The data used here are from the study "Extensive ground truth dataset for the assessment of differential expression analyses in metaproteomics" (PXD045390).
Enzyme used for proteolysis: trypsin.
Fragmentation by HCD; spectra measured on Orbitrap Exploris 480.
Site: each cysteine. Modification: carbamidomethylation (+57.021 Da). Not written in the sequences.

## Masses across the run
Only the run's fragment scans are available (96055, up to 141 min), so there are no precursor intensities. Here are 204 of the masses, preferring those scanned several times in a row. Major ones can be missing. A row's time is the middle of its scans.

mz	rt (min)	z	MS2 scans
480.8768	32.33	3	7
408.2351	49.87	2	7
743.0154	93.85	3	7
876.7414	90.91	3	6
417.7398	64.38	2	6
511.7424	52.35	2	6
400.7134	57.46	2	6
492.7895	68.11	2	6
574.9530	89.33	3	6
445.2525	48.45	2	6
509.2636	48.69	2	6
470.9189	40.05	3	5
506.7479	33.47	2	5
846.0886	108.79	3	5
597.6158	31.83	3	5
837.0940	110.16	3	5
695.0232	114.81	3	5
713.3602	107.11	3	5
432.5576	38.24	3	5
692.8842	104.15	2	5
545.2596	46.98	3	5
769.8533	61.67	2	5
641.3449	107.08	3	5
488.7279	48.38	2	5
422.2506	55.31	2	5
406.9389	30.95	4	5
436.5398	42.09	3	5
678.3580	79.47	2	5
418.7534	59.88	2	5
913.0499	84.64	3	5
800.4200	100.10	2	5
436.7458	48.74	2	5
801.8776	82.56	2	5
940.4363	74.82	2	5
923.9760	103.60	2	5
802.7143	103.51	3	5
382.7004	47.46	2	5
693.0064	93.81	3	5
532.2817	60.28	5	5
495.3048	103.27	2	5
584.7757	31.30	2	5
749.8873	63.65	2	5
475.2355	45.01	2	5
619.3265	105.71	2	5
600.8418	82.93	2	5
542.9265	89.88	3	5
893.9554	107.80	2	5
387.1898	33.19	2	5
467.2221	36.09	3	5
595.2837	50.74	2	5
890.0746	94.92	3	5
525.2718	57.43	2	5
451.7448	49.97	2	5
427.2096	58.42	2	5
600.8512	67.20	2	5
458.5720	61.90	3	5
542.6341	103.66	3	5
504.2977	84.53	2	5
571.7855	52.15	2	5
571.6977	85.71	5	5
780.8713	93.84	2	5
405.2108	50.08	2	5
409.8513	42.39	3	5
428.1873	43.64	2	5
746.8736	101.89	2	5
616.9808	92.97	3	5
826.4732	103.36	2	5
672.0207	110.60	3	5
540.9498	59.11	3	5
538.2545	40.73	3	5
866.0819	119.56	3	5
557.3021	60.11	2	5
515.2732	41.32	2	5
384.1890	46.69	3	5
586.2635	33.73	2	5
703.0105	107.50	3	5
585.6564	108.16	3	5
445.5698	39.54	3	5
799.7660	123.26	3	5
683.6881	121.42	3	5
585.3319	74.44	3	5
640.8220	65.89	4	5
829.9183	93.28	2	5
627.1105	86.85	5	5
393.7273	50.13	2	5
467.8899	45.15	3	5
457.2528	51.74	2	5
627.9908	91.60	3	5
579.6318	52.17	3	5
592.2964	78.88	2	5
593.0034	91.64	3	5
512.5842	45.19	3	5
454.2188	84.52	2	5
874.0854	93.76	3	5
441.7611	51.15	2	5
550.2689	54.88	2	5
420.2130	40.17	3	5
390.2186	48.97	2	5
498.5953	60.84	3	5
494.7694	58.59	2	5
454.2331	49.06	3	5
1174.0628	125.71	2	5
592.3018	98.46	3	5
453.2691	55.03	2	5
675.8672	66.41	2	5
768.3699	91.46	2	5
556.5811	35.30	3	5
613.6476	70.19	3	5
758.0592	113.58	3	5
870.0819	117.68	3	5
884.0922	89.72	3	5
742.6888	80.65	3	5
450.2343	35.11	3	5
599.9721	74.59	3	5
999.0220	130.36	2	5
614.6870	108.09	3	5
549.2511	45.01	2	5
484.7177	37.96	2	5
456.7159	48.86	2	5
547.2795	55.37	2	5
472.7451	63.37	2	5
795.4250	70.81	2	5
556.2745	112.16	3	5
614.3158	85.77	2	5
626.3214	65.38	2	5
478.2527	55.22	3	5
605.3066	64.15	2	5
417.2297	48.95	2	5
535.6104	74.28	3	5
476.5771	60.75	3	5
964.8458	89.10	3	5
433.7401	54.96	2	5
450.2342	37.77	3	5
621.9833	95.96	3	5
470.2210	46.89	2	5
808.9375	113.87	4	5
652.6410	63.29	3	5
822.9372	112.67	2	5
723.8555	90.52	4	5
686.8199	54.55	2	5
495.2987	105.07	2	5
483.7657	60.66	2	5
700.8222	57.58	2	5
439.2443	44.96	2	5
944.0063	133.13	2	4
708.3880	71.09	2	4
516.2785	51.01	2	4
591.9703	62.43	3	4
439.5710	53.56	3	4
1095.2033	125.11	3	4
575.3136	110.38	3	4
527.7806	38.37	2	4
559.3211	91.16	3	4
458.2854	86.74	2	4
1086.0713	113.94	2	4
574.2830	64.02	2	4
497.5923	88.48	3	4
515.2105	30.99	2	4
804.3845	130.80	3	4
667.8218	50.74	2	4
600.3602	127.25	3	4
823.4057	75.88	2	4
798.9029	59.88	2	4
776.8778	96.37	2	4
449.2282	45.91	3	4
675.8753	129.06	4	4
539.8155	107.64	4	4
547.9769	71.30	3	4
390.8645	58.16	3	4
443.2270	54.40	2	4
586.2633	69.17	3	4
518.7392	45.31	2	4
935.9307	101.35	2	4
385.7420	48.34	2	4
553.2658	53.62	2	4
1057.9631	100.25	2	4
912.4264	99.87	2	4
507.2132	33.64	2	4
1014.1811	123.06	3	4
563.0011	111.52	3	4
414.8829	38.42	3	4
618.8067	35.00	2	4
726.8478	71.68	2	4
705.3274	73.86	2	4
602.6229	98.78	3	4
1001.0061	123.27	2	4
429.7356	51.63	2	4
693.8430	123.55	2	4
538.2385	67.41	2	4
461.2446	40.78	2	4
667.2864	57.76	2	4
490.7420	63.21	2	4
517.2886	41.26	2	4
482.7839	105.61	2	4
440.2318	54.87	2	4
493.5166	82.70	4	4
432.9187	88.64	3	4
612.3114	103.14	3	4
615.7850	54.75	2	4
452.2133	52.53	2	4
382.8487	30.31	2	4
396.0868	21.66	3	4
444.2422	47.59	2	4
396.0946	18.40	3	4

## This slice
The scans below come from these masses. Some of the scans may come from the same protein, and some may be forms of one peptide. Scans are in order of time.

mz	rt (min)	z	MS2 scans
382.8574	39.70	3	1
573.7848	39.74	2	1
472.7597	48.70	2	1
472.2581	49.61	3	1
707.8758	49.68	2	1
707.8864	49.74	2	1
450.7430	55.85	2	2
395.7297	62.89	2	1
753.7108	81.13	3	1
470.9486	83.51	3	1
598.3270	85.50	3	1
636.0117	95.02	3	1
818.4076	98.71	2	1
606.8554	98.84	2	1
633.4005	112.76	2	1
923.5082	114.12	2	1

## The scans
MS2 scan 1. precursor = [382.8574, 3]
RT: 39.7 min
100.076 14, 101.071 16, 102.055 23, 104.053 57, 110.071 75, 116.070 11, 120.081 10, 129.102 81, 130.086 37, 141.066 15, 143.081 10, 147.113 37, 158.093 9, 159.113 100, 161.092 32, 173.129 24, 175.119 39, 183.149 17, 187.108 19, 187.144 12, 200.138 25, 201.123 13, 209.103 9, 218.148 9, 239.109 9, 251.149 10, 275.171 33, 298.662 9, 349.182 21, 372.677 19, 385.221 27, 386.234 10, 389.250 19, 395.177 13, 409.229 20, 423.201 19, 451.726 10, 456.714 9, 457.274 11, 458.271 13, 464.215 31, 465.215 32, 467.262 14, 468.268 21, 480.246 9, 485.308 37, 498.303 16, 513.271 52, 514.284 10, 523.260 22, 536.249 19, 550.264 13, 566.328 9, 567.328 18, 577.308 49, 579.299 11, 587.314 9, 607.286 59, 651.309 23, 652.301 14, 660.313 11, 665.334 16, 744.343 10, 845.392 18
Assigned peaks:
- y1 +R, 175.119
- y4 +MTE, 536.249
- y5 +A, 607.286
- y6 +H, 744.343
- y6 2+, 372.677
- y7 +T, 845.392
- y7 2+, 423.201
- y9 2+ +SL, 523.260
- y1-NH3, 158.093
- a2, 161.092
- immonium E, 102.055
- immonium M, 104.053
- immonium H, 110.071
Ranked matches:
1. TSLTHAMTER 0.99
Source protein: Transmembrane protein (RL2548, Q1MG87, Rhizobium johnstonii)
Likely also present: VREQM(ox)PIGAK (3+), giving y1 147.113, y2 218.148, y3 275.171, b3 385.221, y5 485.308, b5 660.313

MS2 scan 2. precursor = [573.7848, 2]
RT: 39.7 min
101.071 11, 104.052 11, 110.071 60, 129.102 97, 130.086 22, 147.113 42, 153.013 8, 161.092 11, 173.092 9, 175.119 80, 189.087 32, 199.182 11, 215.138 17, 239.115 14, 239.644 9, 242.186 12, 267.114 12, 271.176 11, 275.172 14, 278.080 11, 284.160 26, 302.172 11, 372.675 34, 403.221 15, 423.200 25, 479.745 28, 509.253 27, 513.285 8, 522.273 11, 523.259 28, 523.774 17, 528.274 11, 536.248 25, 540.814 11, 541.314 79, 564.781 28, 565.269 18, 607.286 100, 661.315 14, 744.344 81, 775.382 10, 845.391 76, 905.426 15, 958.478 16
The same neutral mass as scan 1, at another charge and at about the same time. The peaks in common include that scan's y1, y4, y5, y6, y6 2+, y7, y7 2+ and y9 2+.
Assigned peaks:
- y1 +R, 175.119
- y4 +MTE, 536.248
- y5 +A, 607.286
- y6 +H, 744.344
- y6 2+, 372.675
- y7 +T, 845.391
- y7 2+, 423.200
- y8 +L, 958.478
- y8 2+, 479.745
- y9 2+ +S, 523.259
- b2 +TS, 189.087
- b3 +L, 302.172
- b4 +T, 403.221
- b3-H2O, 284.160
- b5-H2O, 522.273
- a2, 161.092
- prec-H2O 2+, 564.781
- prec-NH3 2+, 565.269
- internal LT, 215.138
- internal TH, 239.115
- immonium M, 104.052
- immonium H, 110.071
Ranked matches:
1. TSLTHAMTER 0.99
Source protein: Transmembrane protein (RL2548, Q1MG87, Rhizobium johnstonii)

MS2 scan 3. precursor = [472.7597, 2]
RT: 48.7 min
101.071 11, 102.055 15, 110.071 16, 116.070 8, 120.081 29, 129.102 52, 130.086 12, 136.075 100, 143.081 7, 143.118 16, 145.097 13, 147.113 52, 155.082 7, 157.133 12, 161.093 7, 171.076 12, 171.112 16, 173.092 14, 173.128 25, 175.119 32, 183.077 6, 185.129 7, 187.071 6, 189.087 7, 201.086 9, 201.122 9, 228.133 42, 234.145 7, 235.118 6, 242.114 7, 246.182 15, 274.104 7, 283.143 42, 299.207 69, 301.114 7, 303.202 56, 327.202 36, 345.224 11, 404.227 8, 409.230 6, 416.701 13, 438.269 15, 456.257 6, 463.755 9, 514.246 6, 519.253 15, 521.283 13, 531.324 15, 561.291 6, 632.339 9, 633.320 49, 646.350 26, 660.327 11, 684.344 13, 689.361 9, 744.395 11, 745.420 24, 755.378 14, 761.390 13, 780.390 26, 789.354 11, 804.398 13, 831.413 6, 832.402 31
Assigned peaks:
- y1 +R, 175.119
- y4 +SAA, 404.227
- y5 +D, 519.253
- y6 +I, 632.339
- y7 +L, 745.420
- b2-NH3, 183.077
- a1, 101.071
- prec-H2O 2+, 463.755
Ranked matches:
1. QALIDSAAR 0.85
Source protein: Peptidase (RL4691, Q1MA66, Rhizobium johnstonii)

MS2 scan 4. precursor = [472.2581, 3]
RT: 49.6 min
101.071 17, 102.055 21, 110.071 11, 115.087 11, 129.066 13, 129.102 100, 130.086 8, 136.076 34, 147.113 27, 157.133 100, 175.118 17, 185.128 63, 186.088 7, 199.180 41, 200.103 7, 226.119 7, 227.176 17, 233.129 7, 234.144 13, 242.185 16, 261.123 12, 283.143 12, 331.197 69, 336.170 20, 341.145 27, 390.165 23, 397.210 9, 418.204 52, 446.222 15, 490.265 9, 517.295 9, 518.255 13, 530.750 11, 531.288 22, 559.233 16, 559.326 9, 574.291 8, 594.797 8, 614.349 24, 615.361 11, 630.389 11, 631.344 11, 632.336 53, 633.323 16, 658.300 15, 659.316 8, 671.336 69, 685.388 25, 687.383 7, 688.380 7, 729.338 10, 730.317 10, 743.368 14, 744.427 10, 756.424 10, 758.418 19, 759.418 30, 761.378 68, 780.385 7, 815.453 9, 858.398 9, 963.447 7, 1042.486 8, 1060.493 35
Assigned peaks:
- y1 +K, 147.113
- y2 +S, 234.144
- y3 +P, 331.197
- y4 +D, 446.222
- y6 +PQ, 671.336
- y6 2+, 336.170
- y8 +YE, 963.447
- y9 +P, 1060.493
- y9 2+, 530.750
- y10 2+ +K, 594.797
- b2 +IL, 227.176
- b6, 744.427
- y1-H2O, 129.102
- y1-NH3, 130.086
- y9-H2O, 1042.486
- a2, 199.180
- internal PQD, 341.145
- internal PYE, 390.165
- immonium Q, 101.071
- immonium E, 102.055
- immonium Y, 136.076
Ranked matches:
1. ILKPYEPQDPSK 0.99
Source protein: GNAT family N-acetyltransferase (B5P46_33095, A0A4Q1TCV9, Rhizobium leguminosarum)
Likely also present: DKDAEVAAGPEIAK (3+), giving b5 559.233, y6 614.349, b6 658.300, y7 685.388, b7 729.338, y8 756.424

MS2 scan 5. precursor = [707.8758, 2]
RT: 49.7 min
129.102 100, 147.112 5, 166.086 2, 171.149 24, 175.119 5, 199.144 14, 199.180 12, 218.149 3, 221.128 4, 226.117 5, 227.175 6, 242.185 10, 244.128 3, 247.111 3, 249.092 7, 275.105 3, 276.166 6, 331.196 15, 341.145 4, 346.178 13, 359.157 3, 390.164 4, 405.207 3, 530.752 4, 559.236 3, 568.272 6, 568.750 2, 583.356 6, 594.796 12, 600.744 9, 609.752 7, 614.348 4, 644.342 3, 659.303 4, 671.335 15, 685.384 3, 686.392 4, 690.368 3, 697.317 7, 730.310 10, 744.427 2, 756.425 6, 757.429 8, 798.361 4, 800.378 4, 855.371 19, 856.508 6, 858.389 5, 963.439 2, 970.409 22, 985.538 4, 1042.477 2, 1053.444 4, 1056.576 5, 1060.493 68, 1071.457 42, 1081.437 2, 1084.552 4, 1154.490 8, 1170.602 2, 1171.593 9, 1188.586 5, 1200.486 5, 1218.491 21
Same neutral mass as scan 4, in a different charge state and at about the same time. The peaks in common include scan 4's b6, y1, y3, y6, y8, y9, y9 2+ and y10 2+.
Assigned peaks:
- y1 +K, 147.112
- y3 +PS, 331.196
- y6 +PQD, 671.335
- y7 +E, 800.378
- y8 +Y, 963.439
- y9 +P, 1060.493
- y9 2+, 530.752
- y10 +K, 1188.586
- y10 2+, 594.796
- b2 +IL, 227.175
- b6, 744.427
- y1-H2O, 129.102
- y9-H2O, 1042.477
- a2, 199.180
- internal PQD, 341.145
- internal PYE, 390.164
Ranked matches:
1. ILKPYEPQDPSK 0.90
Source protein: GNAT family N-acetyltransferase (B5P46_33095, A0A4Q1TCV9, Rhizobium leguminosarum)
Likely also present: VVM(ox)TDGTEYETR (2+), giving y1 175.119, b2 199.144, y2 276.166, b3 346.178, y3 405.207, y4 568.272, y5 697.317, y6 798.361, y8 970.409, y9 1071.457, y10 1218.491

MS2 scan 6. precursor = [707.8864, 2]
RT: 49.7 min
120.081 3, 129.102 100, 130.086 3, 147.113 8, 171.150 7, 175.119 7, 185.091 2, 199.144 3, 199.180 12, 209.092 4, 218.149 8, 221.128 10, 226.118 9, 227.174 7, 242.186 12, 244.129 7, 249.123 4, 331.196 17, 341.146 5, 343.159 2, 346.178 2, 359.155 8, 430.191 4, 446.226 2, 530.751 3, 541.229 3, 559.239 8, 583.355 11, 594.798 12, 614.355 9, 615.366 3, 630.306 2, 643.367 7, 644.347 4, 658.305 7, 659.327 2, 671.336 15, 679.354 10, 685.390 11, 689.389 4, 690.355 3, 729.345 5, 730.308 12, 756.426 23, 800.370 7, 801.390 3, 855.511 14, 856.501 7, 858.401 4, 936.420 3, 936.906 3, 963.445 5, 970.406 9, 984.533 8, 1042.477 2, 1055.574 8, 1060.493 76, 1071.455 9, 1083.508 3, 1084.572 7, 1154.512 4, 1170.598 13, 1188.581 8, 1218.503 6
The same neutral mass as scan 4, at another charge and at about the same time. Recurring here: that scan's y1, y3, y4, y6, y8, y9, y9 2+ and y10 2+.
Assigned peaks:
- y1 +K, 147.113
- y3 +PS, 331.196
- y4 +D, 446.226
- y6 +PQ, 671.336
- y7 +E, 800.370
- y8 +Y, 963.445
- y9 +P, 1060.493
- y9 2+, 530.751
- y10 +K, 1188.581
- y10 2+, 594.798
- b2 +IL, 227.174
- b9, 1084.572
- y1-H2O, 129.102
- y1-NH3, 130.086
- y9-H2O, 1042.477
- y10-H2O, 1170.598
- a2, 199.180
- internal PQD, 341.146
- internal PYEPQD, 730.308
Ranked matches:
1. ILKPYEPQDPSK 0.99
Source protein: GNAT family N-acetyltransferase (B5P46_33095, A0A4Q1TCV9, Rhizobium leguminosarum)
Likely also present: DKDAEVAAGPEIAK (2+), giving y2 218.149, b2 244.129, b3 359.155, b4 430.191, b5 559.239, b6 658.305, y7 685.390, b7 729.345, y8 756.426, y10 984.533, y11 1055.574

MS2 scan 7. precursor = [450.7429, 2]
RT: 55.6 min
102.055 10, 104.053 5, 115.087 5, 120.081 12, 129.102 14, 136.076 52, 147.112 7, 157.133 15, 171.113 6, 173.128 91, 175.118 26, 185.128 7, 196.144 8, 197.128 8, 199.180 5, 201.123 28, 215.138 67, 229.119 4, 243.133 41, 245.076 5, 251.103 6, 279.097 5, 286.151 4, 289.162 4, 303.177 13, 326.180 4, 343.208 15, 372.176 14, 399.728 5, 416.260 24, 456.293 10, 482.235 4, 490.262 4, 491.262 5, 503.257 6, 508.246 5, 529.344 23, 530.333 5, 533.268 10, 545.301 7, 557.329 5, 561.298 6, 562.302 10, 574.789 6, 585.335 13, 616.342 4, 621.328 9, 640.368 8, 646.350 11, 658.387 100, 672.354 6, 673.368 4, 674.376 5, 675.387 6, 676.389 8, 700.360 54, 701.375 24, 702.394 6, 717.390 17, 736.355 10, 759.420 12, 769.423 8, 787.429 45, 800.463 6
Assigned peaks:
- y1 +R, 175.118
- y3 +PA, 343.208
- y4 +L, 456.293
- y5 +E, 585.335
- y6 +D, 700.360
- b2 +SL, 201.123
- y3-NH3, 326.180
- a2, 173.128
- immonium E, 102.055
Ranked matches:
1. SLDELPAR 0.99
Source protein: GNAT family N-acetyltransferase (B5P46_33095, A0A4Q1TCV9, Rhizobium leguminosarum)
Likely also present: LEEIIQR (2+), giving b2 243.133, y2 303.177, b3 372.176, y3 416.260, y4 529.344, y5 658.387, y6 787.429

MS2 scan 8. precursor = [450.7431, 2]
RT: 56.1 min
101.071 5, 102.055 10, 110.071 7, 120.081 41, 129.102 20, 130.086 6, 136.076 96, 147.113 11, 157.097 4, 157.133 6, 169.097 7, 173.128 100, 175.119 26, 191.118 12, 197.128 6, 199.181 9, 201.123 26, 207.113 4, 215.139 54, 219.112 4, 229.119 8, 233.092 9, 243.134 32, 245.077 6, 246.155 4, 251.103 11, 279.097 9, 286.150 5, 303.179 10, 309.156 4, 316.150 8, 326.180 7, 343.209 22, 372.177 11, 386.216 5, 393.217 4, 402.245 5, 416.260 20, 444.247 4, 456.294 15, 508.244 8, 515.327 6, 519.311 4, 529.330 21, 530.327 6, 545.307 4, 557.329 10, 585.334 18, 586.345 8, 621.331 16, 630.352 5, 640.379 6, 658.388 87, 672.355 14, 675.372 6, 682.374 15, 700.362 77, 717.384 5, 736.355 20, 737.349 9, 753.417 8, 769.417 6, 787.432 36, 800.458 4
The same precursor as scan 7 and at about the same time. Recurring here: that scan's b2, y1, y3, y4, y5 and y6.
Assigned peaks:
- y1 +R, 175.119
- y2 +A, 246.155
- y3 +P, 343.209
- y4 +L, 456.294
- y5 +E, 585.334
- y6 +D, 700.362
- b2 +SL, 201.123
- b3 +D, 316.150
- y3-NH3, 326.180
- a2, 173.128
- immonium E, 102.055
Ranked matches:
1. SLDELPAR 0.99
Source protein: GNAT family N-acetyltransferase (B5P46_33095, A0A4Q1TCV9, Rhizobium leguminosarum)
Likely also present: YDIDM(ox)VK (2+), giving y1 147.113, b2 279.097, y3 393.217, y4 508.244, y5 621.331, y6 736.355

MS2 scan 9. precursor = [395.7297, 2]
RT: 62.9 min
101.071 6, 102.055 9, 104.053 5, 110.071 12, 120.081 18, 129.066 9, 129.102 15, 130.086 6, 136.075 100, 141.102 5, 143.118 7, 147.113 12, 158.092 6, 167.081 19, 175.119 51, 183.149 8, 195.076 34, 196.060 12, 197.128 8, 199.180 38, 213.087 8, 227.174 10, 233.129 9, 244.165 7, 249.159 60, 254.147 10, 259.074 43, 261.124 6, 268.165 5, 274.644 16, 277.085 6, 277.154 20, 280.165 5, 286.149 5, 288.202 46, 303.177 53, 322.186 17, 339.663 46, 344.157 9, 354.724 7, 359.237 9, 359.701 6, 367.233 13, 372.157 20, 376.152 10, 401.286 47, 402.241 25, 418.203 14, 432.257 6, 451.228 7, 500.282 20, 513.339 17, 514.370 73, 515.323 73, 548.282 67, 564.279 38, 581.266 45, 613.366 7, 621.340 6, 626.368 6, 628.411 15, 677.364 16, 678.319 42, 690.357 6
Assigned peaks:
- y1 +K, 147.113
- y2 +P, 244.165
- y5 +ASL, 515.323
- b2 +AG, 129.066
- y1-H2O, 129.102
- y1-NH3, 130.086
- y5-H2O 2+, 249.159
- a2, 101.071
- immonium F, 120.081
Ranked matches:
1. AGFASLPK 0.20
2. AGFSAIPK 0.15
3. LLSGWSK 0.05

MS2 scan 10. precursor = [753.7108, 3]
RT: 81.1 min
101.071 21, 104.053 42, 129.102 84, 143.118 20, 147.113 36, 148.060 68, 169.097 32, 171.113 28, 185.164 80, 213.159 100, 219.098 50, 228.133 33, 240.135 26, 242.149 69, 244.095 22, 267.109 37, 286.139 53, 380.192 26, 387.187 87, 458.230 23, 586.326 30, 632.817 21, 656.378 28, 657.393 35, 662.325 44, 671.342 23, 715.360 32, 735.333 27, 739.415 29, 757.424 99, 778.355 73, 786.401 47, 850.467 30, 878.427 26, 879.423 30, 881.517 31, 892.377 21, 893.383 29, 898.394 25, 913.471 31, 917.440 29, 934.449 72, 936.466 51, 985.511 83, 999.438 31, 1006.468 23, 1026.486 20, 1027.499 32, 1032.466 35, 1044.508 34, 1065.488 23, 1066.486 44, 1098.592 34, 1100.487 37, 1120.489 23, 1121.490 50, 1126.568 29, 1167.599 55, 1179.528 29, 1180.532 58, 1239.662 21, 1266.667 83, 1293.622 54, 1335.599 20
Assigned peaks: nothing assigned
Ranked matches: no peptide assigned
Part of the spectrum fits: LKDAQNTAAMLTTYNEVDMK (3+), giving y1 147.113, y6 735.333, y7 898.394, b9 913.471, b10 1044.508, y9 1100.487

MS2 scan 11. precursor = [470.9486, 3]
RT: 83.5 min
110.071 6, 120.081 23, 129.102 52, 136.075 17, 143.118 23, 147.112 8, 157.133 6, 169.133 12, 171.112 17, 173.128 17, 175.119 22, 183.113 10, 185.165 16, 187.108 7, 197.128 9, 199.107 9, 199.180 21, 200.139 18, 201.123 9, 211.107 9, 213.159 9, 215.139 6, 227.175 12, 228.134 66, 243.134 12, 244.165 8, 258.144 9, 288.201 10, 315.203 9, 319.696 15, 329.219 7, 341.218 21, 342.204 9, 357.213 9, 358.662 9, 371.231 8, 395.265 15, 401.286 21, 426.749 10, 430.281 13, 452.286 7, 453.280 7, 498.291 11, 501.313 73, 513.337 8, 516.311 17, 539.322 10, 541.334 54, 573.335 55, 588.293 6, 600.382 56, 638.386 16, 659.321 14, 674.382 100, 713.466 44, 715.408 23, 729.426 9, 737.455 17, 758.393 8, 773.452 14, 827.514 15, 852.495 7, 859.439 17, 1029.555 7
Assigned peaks:
- y1 +R, 175.119
- y2 +L, 288.201
- y3 +I, 401.286
- y4 +D, 516.311
- y5 +G, 573.335
- y6 +T, 674.382
- y7 +V, 773.452
- b2 +AK, 200.139
- b5 +LEV, 541.334
- b6 +P, 638.386
- b6 2+, 319.696
- b7 +V, 737.455
- y8-H2O, 852.495
- y8-H2O 2+, 426.749
- b2-NH3, 183.113
- a5, 513.337
- internal VTG, 258.144
- internal LEV, 342.204
- internal KLE, 371.231
Ranked matches:
1. AKLEVPVTGDILR 0.99
Source protein: Peptidase (RL4691, Q1MA66, Rhizobium johnstonii)
Likely also present: LNLVAAAIR (2+), giving b2 228.134, b3 341.218, y5 501.313, y6 600.382, y7 713.466

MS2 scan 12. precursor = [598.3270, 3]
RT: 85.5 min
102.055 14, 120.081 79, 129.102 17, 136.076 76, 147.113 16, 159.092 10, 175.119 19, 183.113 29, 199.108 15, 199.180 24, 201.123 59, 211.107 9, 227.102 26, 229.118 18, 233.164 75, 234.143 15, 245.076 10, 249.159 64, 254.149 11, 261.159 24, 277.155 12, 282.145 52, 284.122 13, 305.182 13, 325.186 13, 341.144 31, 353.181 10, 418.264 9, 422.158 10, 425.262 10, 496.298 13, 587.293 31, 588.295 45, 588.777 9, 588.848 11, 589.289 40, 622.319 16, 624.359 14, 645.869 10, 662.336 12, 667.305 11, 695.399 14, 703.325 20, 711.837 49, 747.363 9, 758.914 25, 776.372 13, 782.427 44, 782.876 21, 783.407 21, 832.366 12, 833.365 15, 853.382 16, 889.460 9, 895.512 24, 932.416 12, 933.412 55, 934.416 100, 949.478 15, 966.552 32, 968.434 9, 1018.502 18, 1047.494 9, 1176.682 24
Assigned peaks:
- y1 +R, 175.119
- y3 +HL, 425.262
- y4 +A, 496.298
- y5 +Q, 624.359
- y6 +A, 695.399
- y7 +S, 782.427
- y8 +L, 895.512
- y9 +A, 966.552
- y11 +PI, 1176.682
- y11 2+, 588.848
- y12 2+ +N, 645.869
- y14 2+ +PE, 758.914
- b2 +LY, 277.155
- a2, 249.159
- internal NPI, 325.186
- internal PEN, 341.144
- internal PENPIA, 622.319
- immonium E, 102.055
- immonium Y, 136.076
Ranked matches:
1. LYPENPIALSAQAHLR 0.99
Source protein: GNAT family N-acetyltransferase (B5P46_33095, A0A4Q1TCV9, Rhizobium leguminosarum)

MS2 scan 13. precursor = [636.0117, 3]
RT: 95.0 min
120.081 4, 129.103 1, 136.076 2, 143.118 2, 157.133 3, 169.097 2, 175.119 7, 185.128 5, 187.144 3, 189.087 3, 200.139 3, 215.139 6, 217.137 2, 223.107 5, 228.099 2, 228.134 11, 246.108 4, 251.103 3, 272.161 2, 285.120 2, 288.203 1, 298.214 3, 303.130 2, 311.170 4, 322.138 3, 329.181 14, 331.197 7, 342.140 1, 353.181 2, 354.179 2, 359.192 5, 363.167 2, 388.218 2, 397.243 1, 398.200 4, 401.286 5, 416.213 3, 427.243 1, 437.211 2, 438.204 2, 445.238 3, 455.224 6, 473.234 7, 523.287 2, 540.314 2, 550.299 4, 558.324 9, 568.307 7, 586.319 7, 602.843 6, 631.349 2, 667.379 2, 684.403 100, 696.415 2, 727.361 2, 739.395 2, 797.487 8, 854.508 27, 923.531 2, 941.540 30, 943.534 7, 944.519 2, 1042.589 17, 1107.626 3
Assigned peaks:
- y1 +R, 175.119
- y2 +I, 288.203
- y6, 696.415
- y10, 1107.626
- y11 2+ +P, 602.843
- y12 2+ +G, 631.349
- y14 2+ +DT, 739.395
- b2 +LA, 185.128
- b3 +I, 298.214
- a2, 157.133
Ranked matches:
1. LAIMDTGPPSNLHLSAIR 0.90
Source protein: Transmembrane protein (RL2548, Q1MG87, Rhizobium johnstonii)
Likely also present: GGITSGIPADLIR (2+), giving b3 228.134, b4 329.181, y3 401.286, b5 416.213, b6 473.234, b7 586.319, y6 684.403, y7 797.487, y8 854.508, y9 941.540, y10 1042.589

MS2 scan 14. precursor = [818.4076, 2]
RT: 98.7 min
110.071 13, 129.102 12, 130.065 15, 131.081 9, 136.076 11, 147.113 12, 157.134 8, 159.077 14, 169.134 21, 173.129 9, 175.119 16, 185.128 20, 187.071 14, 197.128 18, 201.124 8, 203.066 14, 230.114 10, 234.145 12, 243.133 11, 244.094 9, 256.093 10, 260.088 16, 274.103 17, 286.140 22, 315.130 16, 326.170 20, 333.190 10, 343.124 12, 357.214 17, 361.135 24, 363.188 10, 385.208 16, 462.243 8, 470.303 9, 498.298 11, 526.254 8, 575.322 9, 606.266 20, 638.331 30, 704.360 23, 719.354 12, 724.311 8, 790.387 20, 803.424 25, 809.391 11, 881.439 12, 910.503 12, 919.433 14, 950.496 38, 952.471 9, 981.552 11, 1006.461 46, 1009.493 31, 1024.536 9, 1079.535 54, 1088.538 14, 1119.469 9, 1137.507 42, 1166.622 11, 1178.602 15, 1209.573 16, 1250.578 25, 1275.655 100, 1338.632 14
Assigned peaks:
- y1 +R, 175.119
- y5, 606.266
- y6 +I, 719.354
- y7 +A, 790.387
- y8 +E, 919.433
- y9 +S, 1006.461
- y10 +M, 1137.507
- y11 +L, 1250.578
- b3 +LGD, 286.140
- b4 +V, 385.208
- a4, 357.214
- prec-NH3 2+, 809.391
Ranked matches:
1. LGDVLMSEAIAACER picked at isotope +1 0.90
Source protein: GNAT family N-acetyltransferase (B5P46_33095, A0A4Q1TCV9, Rhizobium leguminosarum)

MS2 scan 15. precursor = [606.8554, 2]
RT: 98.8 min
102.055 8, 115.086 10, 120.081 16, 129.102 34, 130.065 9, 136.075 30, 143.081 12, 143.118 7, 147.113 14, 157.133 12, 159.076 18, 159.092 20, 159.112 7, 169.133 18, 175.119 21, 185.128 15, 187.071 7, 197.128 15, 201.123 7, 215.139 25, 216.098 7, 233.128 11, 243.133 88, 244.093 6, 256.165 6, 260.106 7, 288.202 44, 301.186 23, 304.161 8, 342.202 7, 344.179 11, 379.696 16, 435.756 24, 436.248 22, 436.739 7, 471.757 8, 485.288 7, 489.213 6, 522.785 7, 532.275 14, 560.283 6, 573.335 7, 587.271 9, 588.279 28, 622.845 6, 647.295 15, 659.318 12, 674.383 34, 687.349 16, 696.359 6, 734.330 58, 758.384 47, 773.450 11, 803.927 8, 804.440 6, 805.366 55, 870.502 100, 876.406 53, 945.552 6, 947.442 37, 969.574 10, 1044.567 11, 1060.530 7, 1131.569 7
Assigned peaks:
- y1 +R, 175.119
- y2 +L, 288.202
- y5 +GDI, 573.335
- y6 +T, 674.383
- y7 +V, 773.450
- y8 +P, 870.502
- y8 2+, 435.756
- y9 +V, 969.574
- y9 2+, 485.288
- b2 +LE, 243.133
- b3 +V, 342.202
- a2, 215.139
- immonium E, 102.055
Ranked matches:
1. LEVPVTGDILR picked at isotope +1 0.99
Source protein: Peptidase (RL4691, Q1MA66, Rhizobium johnstonii)

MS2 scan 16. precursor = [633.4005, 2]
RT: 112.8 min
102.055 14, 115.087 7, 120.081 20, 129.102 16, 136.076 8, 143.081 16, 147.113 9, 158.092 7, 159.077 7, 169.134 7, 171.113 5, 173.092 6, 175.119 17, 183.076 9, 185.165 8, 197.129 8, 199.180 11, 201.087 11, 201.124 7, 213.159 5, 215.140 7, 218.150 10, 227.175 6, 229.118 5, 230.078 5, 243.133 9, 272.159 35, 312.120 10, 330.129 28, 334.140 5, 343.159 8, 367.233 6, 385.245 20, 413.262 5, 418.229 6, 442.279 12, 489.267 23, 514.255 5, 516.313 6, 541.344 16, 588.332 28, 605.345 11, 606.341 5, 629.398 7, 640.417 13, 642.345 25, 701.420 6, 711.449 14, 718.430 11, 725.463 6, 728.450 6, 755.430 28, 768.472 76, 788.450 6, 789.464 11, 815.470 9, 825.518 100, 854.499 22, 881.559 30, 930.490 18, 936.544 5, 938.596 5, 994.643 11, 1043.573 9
Assigned peaks:
- y1 +R, 175.119
- y4 +PGI, 442.279
- y5 +V, 541.344
- y6 +V, 640.417
- y7 +A, 711.449
- y8 +G, 768.472
- y9 +L, 881.559
- y10 +L, 994.643
- b2 +SA, 159.077
- b3 +I, 272.159
- b4 +L, 385.245
- b8, 725.463
- y1-NH3, 158.092
- b4-H2O, 367.233
Ranked matches:
1. SAILLGAVVPGIR 0.99
Source protein: Peptidase (RL4691, Q1MA66, Rhizobium johnstonii)
Likely also present: IKADDVIVIDNLVAAEAK (3+), giving y1 147.113, y2 218.150, y4 418.229, y5 489.267, y6 588.332, b6 642.345, y7 701.420, b7 755.430, b8 854.499, y9 930.490, y10 1043.573

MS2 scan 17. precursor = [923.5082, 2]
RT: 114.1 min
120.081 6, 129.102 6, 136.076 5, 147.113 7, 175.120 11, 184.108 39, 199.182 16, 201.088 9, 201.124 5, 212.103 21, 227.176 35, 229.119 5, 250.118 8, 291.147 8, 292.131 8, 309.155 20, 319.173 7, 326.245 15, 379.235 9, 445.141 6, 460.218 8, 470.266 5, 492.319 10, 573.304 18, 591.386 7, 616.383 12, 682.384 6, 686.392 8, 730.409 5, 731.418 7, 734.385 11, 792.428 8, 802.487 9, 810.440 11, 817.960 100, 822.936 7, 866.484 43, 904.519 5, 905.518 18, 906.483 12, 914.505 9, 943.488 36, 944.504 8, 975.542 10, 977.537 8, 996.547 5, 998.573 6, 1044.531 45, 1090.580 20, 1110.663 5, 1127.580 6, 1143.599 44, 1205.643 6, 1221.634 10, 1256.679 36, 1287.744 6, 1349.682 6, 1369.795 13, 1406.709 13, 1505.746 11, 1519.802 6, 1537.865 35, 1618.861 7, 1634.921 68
Assigned peaks:
- y1 +R, 175.120
- y6, 616.383
- y7 +D, 731.418
- y9 +PD, 943.488
- y10 +T, 1044.531
- y11 +V, 1143.599
- y12 +L, 1256.679
- y13 +L, 1369.795
- y15 +PA, 1537.865
- y16 +P, 1634.921
- y16 2+, 817.960
- y17 2+ +P, 866.484
- b2 +NP, 212.103
- b3 +P, 309.155
- b8, 802.487
- b3-H2O, 291.147
- b3-NH3, 292.131
- b5-NH3, 460.218
- b6-NH3, 573.304
- b7-NH3, 686.392
- a2, 184.108
- prec-H2O 2+, 914.505
- internal LL-CO, 199.182
- internal VT, 201.124
- internal LL, 227.176
- internal LLV, 326.245
- internal PPAL, 379.235
- internal PPALL, 492.319
- internal PPALLV, 591.386
Ranked matches:
1. NPPPALLVTPDDALASVR 0.99
Source protein: Peptidase (RL4691, Q1MA66, Rhizobium johnstonii)

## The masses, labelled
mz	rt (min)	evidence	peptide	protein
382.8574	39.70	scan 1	TSLTHAMTER	Transmembrane protein (Q1MG87)
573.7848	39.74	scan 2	TSLTHAMTER	Transmembrane protein (Q1MG87)
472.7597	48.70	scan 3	QALIDSAAR	Peptidase (Q1MA66)
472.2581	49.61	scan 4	ILKPYEPQDPSK	GNAT family N-acetyltransferase (A0A4Q1TCV9)
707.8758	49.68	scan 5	ILKPYEPQDPSK	GNAT family N-acetyltransferase (A0A4Q1TCV9)
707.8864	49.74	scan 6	ILKPYEPQDPSK	GNAT family N-acetyltransferase (A0A4Q1TCV9)
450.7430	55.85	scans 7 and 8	SLDELPAR	GNAT family N-acetyltransferase (A0A4Q1TCV9)
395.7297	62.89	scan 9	AGFASLPK (only a guess)	-
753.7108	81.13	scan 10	unknown	-
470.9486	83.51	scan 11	AKLEVPVTGDILR	Peptidase (Q1MA66)
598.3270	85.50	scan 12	LYPENPIALSAQAHLR	GNAT family N-acetyltransferase (A0A4Q1TCV9)
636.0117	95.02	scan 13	LAIMDTGPPSNLHLSAIR	Transmembrane protein (Q1MG87)
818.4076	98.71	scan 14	LGDVLMSEAIAACER picked at isotope +1	GNAT family N-acetyltransferase (A0A4Q1TCV9)
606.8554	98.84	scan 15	LEVPVTGDILR picked at isotope +1	Peptidase (Q1MA66)
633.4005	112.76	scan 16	SAILLGAVVPGIR	Peptidase (Q1MA66)
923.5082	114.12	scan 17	NPPPALLVTPDDALASVR	Peptidase (Q1MA66)

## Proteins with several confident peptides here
- Scans 1, 2 and 13: 2 peptides of Transmembrane protein (RL2548, Q1MG87, Rhizobium johnstonii). These scans cover residues 32-41 and 222-239 of its 254 residues.
- Scans 3, 11, 15, 16 and 17: 5 peptides of Peptidase (RL4691, Q1MA66, Rhizobium johnstonii). These scans cover residues 97-105, 154-184 and 324-336 of its 466 residues.
- Scans 4, 5, 6, 7, 8, 12 and 14: 4 peptides of GNAT family N-acetyltransferase (B5P46_33095, A0A4Q1TCV9, Rhizobium leguminosarum). These scans cover residues 49-56, 104-115 and 130-160 of its 194 residues.